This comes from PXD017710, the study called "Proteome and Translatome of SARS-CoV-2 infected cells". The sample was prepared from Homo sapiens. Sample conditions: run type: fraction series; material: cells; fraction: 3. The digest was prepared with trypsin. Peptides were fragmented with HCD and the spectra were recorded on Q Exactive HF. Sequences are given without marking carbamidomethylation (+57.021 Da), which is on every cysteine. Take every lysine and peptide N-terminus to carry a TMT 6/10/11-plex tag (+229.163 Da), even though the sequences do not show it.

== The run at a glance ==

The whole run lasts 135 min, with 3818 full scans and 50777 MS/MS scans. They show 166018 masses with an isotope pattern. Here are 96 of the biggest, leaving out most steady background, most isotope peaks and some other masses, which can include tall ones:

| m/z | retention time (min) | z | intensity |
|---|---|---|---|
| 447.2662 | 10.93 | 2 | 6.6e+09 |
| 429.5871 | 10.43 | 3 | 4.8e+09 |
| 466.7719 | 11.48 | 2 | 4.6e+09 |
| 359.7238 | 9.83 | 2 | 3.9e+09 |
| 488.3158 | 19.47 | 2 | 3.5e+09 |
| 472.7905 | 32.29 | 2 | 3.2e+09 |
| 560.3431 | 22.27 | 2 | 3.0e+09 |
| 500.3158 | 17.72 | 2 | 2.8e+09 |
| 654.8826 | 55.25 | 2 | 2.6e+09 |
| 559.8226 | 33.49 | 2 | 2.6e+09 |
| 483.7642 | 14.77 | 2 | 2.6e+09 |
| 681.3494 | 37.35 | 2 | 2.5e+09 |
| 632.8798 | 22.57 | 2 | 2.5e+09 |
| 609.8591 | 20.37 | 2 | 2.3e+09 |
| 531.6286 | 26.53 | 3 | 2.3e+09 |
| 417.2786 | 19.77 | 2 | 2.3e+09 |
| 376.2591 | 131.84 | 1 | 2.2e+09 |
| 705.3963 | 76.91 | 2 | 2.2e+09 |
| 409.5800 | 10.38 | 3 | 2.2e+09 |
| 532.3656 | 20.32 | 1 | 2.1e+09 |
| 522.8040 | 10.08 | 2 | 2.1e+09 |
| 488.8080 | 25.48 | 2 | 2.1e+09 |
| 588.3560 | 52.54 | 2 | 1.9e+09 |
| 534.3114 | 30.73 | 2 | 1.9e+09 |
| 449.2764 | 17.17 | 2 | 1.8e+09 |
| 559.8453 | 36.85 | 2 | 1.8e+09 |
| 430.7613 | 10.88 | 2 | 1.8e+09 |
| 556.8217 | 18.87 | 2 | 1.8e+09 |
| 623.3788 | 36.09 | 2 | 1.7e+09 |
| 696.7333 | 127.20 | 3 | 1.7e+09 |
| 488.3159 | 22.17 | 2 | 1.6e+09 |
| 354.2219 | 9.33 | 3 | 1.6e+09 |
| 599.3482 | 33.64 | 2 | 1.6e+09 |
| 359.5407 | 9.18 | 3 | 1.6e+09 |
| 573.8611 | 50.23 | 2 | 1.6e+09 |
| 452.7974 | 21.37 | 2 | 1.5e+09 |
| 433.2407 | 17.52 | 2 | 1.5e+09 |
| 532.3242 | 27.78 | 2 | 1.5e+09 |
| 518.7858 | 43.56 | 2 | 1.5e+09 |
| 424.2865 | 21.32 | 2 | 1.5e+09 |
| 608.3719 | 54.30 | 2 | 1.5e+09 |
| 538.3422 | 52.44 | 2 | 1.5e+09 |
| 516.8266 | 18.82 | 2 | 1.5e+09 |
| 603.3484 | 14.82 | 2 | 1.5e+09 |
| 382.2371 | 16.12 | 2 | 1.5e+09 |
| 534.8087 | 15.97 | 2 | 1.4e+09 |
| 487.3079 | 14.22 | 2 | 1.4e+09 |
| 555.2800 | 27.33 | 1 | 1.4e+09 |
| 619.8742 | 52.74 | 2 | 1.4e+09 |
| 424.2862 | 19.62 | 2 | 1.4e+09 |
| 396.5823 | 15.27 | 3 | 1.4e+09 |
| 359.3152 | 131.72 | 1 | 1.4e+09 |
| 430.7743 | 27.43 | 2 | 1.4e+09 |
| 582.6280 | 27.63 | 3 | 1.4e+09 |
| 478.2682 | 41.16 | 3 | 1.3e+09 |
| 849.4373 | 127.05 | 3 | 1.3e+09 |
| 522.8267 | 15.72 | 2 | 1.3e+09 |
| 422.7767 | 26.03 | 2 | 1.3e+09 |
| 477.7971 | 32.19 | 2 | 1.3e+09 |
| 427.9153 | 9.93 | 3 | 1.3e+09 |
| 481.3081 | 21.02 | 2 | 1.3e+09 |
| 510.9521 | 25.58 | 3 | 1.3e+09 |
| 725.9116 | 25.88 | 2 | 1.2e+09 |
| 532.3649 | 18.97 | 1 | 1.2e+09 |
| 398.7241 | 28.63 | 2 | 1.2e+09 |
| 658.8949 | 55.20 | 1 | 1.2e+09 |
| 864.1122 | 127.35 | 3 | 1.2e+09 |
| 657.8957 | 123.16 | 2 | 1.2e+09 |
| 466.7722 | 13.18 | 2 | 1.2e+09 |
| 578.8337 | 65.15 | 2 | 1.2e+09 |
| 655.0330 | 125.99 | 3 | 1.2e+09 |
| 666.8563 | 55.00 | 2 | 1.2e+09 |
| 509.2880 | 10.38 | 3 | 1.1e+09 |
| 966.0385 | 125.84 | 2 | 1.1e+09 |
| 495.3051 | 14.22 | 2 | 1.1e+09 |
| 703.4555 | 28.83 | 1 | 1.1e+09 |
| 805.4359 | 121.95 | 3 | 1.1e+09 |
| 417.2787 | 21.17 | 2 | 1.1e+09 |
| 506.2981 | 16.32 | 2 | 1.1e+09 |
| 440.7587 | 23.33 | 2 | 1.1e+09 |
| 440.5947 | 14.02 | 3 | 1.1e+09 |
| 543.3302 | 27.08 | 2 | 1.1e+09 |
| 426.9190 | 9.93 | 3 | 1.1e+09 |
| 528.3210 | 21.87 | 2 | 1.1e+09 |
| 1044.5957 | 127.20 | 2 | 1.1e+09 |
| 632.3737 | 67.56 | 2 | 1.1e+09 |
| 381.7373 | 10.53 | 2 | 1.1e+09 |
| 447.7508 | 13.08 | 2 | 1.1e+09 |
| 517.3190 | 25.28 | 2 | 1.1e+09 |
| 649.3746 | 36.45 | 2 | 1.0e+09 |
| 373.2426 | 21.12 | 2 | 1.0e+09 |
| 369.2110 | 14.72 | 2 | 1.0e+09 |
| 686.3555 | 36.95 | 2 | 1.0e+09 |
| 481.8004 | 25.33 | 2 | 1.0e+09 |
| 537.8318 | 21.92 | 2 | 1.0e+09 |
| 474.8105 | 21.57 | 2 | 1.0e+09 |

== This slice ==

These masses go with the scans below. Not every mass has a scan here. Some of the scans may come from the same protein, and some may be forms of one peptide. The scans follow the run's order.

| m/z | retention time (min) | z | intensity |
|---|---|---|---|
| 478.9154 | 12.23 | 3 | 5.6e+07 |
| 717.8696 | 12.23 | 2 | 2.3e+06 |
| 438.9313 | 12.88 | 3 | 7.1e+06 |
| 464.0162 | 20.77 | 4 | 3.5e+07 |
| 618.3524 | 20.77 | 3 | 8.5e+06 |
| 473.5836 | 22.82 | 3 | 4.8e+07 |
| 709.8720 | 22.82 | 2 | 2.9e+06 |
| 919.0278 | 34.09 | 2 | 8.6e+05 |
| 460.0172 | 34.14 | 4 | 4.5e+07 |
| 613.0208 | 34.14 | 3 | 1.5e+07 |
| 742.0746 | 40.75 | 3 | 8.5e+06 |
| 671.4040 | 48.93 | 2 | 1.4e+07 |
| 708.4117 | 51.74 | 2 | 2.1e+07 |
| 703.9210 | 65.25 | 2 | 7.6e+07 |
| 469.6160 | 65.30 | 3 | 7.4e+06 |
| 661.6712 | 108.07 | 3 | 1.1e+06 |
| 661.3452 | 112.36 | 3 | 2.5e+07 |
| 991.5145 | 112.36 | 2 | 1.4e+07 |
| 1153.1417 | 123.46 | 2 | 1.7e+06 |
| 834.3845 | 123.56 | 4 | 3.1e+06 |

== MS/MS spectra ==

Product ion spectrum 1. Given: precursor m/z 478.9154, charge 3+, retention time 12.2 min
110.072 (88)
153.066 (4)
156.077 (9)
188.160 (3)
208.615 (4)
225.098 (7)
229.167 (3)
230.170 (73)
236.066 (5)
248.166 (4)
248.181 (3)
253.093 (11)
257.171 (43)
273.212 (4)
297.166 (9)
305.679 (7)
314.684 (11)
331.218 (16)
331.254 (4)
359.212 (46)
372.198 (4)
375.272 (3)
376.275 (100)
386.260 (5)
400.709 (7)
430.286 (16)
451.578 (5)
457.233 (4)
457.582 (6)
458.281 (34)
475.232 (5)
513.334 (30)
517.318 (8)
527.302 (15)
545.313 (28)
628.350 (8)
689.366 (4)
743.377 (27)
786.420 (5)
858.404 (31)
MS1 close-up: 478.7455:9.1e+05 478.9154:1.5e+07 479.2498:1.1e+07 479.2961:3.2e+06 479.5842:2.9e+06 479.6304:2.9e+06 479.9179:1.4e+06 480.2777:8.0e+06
Annotated peaks:
  376.275 y1
  513.334 y2
  257.171 y2 2+
  314.684 y3 2+
  372.198 y4 2+
  359.212 b1
  458.281 b2
  545.313 b3
  305.679 y3-H2O 2+
  527.302 b3-H2O
  628.350 b4-CH4SO
  743.377 b5-CH4SO
  858.404 b6-CH4SO
  331.218 a1
  430.286 a2
  517.318 a3
  457.582 precursor-CH4SO 3+
  225.098 int DH-CO
  253.093 int DH
  110.072 immonium H
  230.170 tag ion
Putative IDs:
  EVSM[+15.9949]DDHK	near certain
From: Sodium/potassium-transporting ATPase subunit alpha-1 (ATP1A1, P05023)

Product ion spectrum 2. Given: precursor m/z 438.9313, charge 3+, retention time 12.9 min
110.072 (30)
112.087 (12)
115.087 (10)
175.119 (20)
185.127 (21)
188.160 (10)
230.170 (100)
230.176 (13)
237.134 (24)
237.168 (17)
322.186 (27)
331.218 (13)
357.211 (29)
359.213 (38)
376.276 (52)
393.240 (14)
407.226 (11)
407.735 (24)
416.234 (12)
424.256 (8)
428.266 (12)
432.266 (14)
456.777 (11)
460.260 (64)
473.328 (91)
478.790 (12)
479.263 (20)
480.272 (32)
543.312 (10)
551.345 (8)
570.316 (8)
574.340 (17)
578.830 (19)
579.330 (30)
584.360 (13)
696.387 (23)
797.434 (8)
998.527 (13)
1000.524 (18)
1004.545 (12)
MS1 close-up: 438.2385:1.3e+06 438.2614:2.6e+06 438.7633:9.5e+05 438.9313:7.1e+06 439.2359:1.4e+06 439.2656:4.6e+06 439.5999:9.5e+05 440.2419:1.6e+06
Annotated peaks:
  376.276 y1
  473.328 y2
  237.168 y2 2+
  428.266 y5 2+
  478.790 y6 2+
  359.213 b1
  460.260 b2
  357.211 b4 2+
  584.360 y3-H2O
  696.387 b4-NH3
  331.218 a1
  432.266 a2
  112.087 immonium R-NH3
  230.170 tag ion
Putative IDs:
  ETPREPK	near certain
From: Alpha-1,2-mannosyltransferase ALG9 (ALG9, Q9H6U8)

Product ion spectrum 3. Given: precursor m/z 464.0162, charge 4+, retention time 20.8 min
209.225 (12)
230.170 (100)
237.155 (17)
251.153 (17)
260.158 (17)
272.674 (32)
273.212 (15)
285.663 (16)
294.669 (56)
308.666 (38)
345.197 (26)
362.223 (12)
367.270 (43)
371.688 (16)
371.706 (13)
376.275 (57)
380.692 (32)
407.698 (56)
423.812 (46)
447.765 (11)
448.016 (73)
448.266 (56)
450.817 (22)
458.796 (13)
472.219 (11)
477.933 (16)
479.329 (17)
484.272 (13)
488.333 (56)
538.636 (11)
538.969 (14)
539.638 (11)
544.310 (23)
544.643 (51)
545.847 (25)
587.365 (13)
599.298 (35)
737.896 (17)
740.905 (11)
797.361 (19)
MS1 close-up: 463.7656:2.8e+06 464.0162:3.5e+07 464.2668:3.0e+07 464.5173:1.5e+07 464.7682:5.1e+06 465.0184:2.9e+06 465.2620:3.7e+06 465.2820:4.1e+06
Annotated peaks:
  376.275 y1
  367.270 y2 2+
  423.812 y3 2+
  488.333 y4 2+
  545.847 y5 2+
  345.197 b1
  251.153 b2 2+
  308.666 b3 2+
  479.329 y4-H2O 2+
  484.272 b2-NH3
  599.298 b3-NH3
  448.016 precursor-CH4SO 4+
  230.170 tag ion
  448.266 precursor-CH4SO 4+ iso1
Putative IDs:
  DRDM[+15.9949]DELKK	near certain
From: Sodium/potassium-transporting ATPase subunit alpha-1 (ATP1A1, P05023)

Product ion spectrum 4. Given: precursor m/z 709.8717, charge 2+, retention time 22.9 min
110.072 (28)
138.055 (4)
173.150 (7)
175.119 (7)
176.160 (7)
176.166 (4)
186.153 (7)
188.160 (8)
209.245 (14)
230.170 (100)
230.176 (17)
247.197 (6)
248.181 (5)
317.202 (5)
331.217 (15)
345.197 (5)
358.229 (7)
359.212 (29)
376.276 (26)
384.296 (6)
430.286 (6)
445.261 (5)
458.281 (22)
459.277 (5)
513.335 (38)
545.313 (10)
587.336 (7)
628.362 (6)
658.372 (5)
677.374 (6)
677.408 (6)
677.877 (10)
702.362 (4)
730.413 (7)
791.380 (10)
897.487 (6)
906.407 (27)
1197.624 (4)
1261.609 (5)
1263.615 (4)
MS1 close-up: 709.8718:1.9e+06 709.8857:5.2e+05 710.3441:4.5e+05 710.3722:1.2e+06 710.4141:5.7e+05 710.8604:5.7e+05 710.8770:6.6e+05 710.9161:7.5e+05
Against scan 1, the neutral mass is about 16.00 Da lighter. The peaks in common include scan 1's b1, b2, b3, y1 and y2.
Annotated peaks:
  376.276 y1
  513.335 y2
  628.362 y3
  359.212 b1
  458.281 b2
  545.313 b3
  791.380 b5
  906.407 b6
  331.217 a1
  430.286 a2
  110.072 immonium H
  230.170 tag ion
Putative IDs:
  EVSMDDHK	very likely
From: Sodium/potassium-transporting ATPase subunit alpha-1 (ATP1A1, P05023)

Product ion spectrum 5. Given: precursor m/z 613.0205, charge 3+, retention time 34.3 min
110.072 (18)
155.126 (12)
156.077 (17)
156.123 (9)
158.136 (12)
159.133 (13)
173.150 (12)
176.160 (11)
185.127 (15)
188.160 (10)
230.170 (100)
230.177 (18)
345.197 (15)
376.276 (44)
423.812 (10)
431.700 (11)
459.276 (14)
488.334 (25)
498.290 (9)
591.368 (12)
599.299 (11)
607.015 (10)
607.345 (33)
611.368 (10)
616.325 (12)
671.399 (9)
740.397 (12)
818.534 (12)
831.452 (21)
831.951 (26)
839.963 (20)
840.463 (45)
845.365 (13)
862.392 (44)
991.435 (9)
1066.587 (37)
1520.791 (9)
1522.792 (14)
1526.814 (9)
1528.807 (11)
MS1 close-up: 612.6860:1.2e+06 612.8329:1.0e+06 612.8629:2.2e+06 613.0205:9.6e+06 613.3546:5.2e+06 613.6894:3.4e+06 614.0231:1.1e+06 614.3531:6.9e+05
Compared with scan 3, the neutral mass is about 16.00 Da lighter. Shared peaks include scan 3's b1, y1, y3 2+ and y4 2+.
Annotated peaks:
  376.276 y1
  423.812 y3 2+
  488.334 y4 2+
  611.368 y6 2+
  498.290 y8 3+
  345.197 b1
  616.325 b3
  862.392 b5
  431.700 b5 2+
  991.435 b6
  599.299 b3-NH3
  845.365 b5-NH3
  607.015 precursor-H2O 3+
  607.345 precursor-NH3 3+
  230.170 tag ion
Putative IDs:
  DRDMDELKK	near certain
From: Sodium/potassium-transporting ATPase subunit alpha-1 (ATP1A1, P05023)

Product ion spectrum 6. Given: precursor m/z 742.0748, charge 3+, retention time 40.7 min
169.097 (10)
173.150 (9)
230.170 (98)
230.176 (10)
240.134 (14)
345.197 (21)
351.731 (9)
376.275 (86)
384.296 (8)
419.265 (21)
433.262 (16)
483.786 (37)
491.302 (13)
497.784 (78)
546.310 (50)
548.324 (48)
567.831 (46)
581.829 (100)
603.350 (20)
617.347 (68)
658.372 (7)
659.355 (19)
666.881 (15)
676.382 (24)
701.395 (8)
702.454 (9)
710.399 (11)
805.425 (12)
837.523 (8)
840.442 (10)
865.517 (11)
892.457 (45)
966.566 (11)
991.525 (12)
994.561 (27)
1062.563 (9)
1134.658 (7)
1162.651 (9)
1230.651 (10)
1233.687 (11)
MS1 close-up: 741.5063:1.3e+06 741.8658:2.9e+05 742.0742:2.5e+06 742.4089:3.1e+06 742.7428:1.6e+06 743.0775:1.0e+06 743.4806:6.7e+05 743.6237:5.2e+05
Annotated peaks:
  376.275 y1
  491.302 y2
  548.324 y3
  676.382 y4
  805.425 y5
  892.457 y6
  991.525 y7
  1062.563 y8
  1230.651 y10
  345.197 b1
  702.454 b2
  351.731 b2 2+
  865.517 b3
  433.262 b3 2+
  994.561 b4
  497.784 b4 2+
  546.310 b5 2+
  1162.651 b6
  581.829 b6 2+
  1233.687 b7
  617.347 b7 2+
  666.881 b8 2+
  710.399 b9 2+
  658.372 y4-H2O
  659.355 y4-NH3
  701.395 b9-H2O 2+
  837.523 a3
  966.566 a4
  1134.658 a6
  169.097 int PA
  240.134 int PAA
  230.170 tag ion
Putative IDs:
  DKYEPAAVSEQGDK	near certain
From: Sodium/potassium-transporting ATPase subunit alpha-1 (ATP1A1, P05023)

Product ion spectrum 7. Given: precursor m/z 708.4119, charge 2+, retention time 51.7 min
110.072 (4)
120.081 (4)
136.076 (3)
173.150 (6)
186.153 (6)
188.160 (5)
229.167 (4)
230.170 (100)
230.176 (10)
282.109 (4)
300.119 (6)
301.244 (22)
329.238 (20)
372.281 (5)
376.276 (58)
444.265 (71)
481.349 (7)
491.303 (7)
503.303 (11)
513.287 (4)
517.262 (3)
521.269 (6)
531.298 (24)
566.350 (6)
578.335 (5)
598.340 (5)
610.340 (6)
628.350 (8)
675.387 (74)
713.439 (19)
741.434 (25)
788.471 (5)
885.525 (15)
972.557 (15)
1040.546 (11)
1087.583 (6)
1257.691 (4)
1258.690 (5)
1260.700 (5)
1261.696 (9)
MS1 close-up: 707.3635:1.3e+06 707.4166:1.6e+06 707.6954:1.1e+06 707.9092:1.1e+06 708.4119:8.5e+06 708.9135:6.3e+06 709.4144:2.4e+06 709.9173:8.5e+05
Annotated peaks:
  376.276 y1
  491.303 y2
  578.335 y3
  675.387 y4
  788.471 y5
  885.525 y6
  972.557 y7
  1087.583 y8
  329.238 b1
  444.265 b2
  531.298 b3
  628.350 b4
  741.434 b5
  1040.546 b8
  513.287 b3-H2O
  610.340 b4-H2O
  301.244 a1
  503.303 a3
  713.439 a5
  282.109 int DSP-H2O
  300.119 int DSP
  230.170 tag ion
Putative IDs:
  VDSPLPSDK	near certain
From: Transmembrane protein 115 (TMEM115, Q12893)

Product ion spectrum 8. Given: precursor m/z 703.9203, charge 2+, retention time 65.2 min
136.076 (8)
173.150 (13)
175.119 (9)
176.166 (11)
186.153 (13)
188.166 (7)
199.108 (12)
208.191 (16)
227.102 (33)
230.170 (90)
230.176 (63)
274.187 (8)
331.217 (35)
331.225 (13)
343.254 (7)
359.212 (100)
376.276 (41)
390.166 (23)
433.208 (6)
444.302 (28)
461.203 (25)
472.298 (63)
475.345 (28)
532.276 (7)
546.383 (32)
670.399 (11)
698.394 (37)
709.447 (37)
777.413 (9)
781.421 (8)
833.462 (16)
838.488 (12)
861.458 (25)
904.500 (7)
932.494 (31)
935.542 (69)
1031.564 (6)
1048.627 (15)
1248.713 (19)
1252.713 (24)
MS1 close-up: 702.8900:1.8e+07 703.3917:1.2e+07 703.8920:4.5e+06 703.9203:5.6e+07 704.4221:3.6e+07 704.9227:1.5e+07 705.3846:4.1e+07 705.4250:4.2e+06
Annotated peaks:
  376.276 y1
  475.345 y2
  546.383 y3
  709.447 y4
  838.488 y5
  935.542 y6
  1048.627 y7
  359.212 b1
  472.298 b2
  698.394 b4
  861.458 b5
  932.494 b6
  1031.564 b7
  331.217 a1
  444.302 a2
  670.399 a4
  833.462 a5
  904.500 a6
  199.108 int PE-CO
  227.102 int PE
  390.166 int PEY
  461.203 int PEYA
  136.076 immonium Y
  230.170 tag ion
Putative IDs:
  ELPEYAVK	near certain
From: Vitamin D-binding protein (GC, Q3MHN5, Bos taurus), a common contaminant

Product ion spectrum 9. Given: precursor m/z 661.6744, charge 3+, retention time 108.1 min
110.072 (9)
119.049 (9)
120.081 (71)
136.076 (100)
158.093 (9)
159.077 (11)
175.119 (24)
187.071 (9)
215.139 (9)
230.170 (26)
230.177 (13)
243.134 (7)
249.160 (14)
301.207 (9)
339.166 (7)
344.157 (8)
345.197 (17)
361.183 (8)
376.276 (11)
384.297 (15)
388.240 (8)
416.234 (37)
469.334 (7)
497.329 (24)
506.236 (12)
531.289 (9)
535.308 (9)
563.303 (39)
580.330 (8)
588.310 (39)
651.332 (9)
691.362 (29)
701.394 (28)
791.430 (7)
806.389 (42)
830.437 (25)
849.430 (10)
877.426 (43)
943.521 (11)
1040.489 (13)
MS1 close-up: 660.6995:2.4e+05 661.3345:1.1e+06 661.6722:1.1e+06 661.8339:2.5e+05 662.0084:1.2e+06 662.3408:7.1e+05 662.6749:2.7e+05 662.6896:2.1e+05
Annotated peaks:
  175.119 y1
  361.183 y3
  531.289 y5
  588.310 y6
  701.394 y7
  830.437 y8
  943.521 y9
  345.197 b1
  416.234 b2
  563.303 b3
  691.362 b4
  806.389 b5
  877.426 b6
  1040.489 b7
  158.093 y1-NH3
  344.157 y3-NH3
  388.240 a2
  535.308 a3
  849.430 a6
  159.077 int N[+0.9840]A-CO
  187.071 int N[+0.9840]A
  215.139 int LE-CO
  243.134 int LE
  120.081 immonium F
  136.076 immonium Y
  230.170 tag ion
Putative IDs:
  DAFQN[+0.9840]AYLELGGLGER	near certain
From: Sodium/potassium-transporting ATPase subunit alpha-1 (ATP1A1, P05023)

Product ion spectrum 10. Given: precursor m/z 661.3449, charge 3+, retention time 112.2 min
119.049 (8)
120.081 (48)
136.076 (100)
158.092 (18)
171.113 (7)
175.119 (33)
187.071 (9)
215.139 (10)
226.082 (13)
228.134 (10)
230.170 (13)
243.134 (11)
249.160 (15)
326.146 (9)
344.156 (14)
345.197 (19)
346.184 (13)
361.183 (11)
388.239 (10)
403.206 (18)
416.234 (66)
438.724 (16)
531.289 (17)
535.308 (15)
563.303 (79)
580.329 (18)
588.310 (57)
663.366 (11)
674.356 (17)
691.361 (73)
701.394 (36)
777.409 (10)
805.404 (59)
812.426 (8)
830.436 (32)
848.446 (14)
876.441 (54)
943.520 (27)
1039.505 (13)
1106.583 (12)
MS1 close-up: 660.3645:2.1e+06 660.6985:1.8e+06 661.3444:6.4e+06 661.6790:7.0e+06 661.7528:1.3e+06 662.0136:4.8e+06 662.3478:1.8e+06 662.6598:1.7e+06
Against scan 9, this peptide measures about 0.99 Da lighter. The peaks in common include that scan's b4, y1, y3, y5, y6, y7, y8 and y9. Moved by the same mass: that scan's b5 to 805.404, b6 to 876.441, b7 to 1039.505.
Annotated peaks:
  175.119 y1
  361.183 y3
  531.289 y5
  588.310 y6
  701.394 y7
  830.436 y8
  943.520 y9
  1106.583 y10
  345.197 b1
  416.234 b2
  563.303 b3
  691.361 b4
  805.404 b5
  876.441 b6
  1039.505 b7
  158.092 y1-NH3
  344.156 y3-NH3
  812.426 y8-H2O
  388.239 a2
  535.308 a3
  663.366 a4
  777.409 a5
  848.446 a6
  171.113 int LG
  187.071 int GE
  215.139 int LE-CO
  228.134 int LGG
  243.134 int LE
  120.081 immonium F
  136.076 immonium Y
  230.170 tag ion
Putative IDs:
  DAFQNAYLELGGLGER	near certain
From: Sodium/potassium-transporting ATPase subunit alpha-1 (ATP1A1, P05023)

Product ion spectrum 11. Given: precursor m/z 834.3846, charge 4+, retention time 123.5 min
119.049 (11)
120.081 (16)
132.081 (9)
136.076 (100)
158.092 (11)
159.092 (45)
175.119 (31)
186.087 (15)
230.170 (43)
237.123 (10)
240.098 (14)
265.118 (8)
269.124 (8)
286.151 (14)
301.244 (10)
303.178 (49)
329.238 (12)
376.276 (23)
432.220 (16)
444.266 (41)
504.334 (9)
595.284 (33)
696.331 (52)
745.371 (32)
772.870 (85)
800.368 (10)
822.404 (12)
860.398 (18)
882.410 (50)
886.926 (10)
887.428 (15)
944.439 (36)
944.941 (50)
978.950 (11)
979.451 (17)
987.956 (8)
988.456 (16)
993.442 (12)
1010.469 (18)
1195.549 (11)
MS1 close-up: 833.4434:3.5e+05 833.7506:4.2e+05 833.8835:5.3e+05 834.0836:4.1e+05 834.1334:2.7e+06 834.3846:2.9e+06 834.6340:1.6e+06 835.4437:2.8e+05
Annotated peaks:
  175.119 y1
  303.178 y2
  432.220 y3
  595.284 y4
  696.331 y5
  882.410 y6
  1010.469 y7
  1195.549 y9
  329.238 b1
  444.266 b2
  745.371 b4
  860.398 b5
  772.870 b10 2+
  822.404 b11 2+
  886.926 b12 2+
  944.439 b13 2+
  987.956 b14 2+
  158.092 y1-NH3
  286.151 y2-NH3
  993.442 y7-NH3
  978.950 b14-H2O 2+
  301.244 a1
  186.087 int GQ
  237.123 int TY-CO
  265.118 int TY
  136.076 immonium Y
  159.092 immonium W
  230.170 tag ion
  887.428 b12 2+ iso1
  944.941 b13 2+ iso1
  979.451 b14-H2O 2+ iso1
  988.456 b14 2+ iso1
Putative IDs:
  VDWDDRWINDVEDSYGQQWTYEQR selected as M+2	near certain
From: Sodium/potassium-transporting ATPase subunit alpha-1 (ATP1A1, P05023)

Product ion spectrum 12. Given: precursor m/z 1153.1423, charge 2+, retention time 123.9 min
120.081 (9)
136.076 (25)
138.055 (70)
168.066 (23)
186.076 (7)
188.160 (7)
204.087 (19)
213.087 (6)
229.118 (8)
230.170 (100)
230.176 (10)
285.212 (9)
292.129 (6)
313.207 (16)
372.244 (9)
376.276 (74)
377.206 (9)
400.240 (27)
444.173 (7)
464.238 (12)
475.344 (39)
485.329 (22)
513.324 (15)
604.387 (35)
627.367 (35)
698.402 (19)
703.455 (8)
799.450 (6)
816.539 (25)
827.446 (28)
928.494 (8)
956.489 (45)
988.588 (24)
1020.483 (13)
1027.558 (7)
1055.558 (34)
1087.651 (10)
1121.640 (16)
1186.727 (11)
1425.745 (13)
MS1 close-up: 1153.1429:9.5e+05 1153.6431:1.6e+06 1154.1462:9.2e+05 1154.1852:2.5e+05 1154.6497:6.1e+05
Annotated peaks:
  376.276 y1
  475.344 y2
  604.387 y3
  703.455 y4
  816.539 y5
  988.588 y7
  1087.651 y8
  1186.727 y9
  377.206 b1
  464.238 b2
  1020.483 b7
  799.450 y13-NH3 2+
  400.240 b2-CH4SO
  513.324 b3-CH4SO
  627.367 b4-CH4SO
  698.402 b5-CH4SO
  827.446 b6-CH4SO
  956.489 b7-CH4SO
  1055.558 b8-CH4SO
  1425.745 b12-CH4SO
  444.173 int NAEE
  230.170 tag ion
Putative IDs:
  M[+15.9949]SINAEEVVVGDLVEVK	near certain
From: Sodium/potassium-transporting ATPase subunit alpha-1 (ATP1A1, P05023)

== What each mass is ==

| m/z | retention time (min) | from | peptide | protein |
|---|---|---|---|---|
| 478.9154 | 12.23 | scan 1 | EVSM[+15.9949]DDHK | ATP1A1 |
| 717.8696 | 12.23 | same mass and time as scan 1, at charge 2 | EVSM[+15.9949]DDHK | ATP1A1 |
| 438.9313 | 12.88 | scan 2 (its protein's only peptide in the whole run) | ETPREPK | ALG9 (rests on one peptide) |
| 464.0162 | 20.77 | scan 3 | DRDM[+15.9949]DELKK | ATP1A1 |
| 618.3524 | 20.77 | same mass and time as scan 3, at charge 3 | DRDM[+15.9949]DELKK | ATP1A1 |
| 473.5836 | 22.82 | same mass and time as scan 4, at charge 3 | EVSMDDHK | ATP1A1 |
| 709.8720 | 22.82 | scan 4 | EVSMDDHK | ATP1A1 |
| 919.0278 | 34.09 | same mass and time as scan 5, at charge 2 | DRDMDELKK | ATP1A1 |
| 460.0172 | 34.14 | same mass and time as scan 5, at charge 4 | DRDMDELKK | ATP1A1 |
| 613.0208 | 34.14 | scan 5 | DRDMDELKK | ATP1A1 |
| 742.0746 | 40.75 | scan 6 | DKYEPAAVSEQGDK | ATP1A1 |
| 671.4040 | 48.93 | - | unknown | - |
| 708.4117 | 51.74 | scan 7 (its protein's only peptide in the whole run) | VDSPLPSDK | TMEM115 (rests on one peptide) |
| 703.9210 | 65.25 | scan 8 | ELPEYAVK | GC of Bos taurus, a contaminant |
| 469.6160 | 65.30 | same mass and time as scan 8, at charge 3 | ELPEYAVK | GC of Bos taurus, a contaminant |
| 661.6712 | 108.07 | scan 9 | DAFQN[+0.9840]AYLELGGLGER | ATP1A1 |
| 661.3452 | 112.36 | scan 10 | DAFQNAYLELGGLGER | ATP1A1 |
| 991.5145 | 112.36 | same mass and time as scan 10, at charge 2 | DAFQNAYLELGGLGER | ATP1A1 |
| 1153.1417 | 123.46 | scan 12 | M[+15.9949]SINAEEVVVGDLVEVK | ATP1A1 |
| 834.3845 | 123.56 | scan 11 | VDWDDRWINDVEDSYGQQWTYEQR selected as M+2 | ATP1A1 |

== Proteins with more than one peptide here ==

- Scans 1, 3, 4, 5, 6, 9, 10, 11 and 12: 6 peptides of Sodium/potassium-transporting ATPase subunit alpha-1 (ATP1A1, P05023). These scans cover residues 8-21, 29-45, 178-194, 536-551 and 888-911 of its 1023 residues.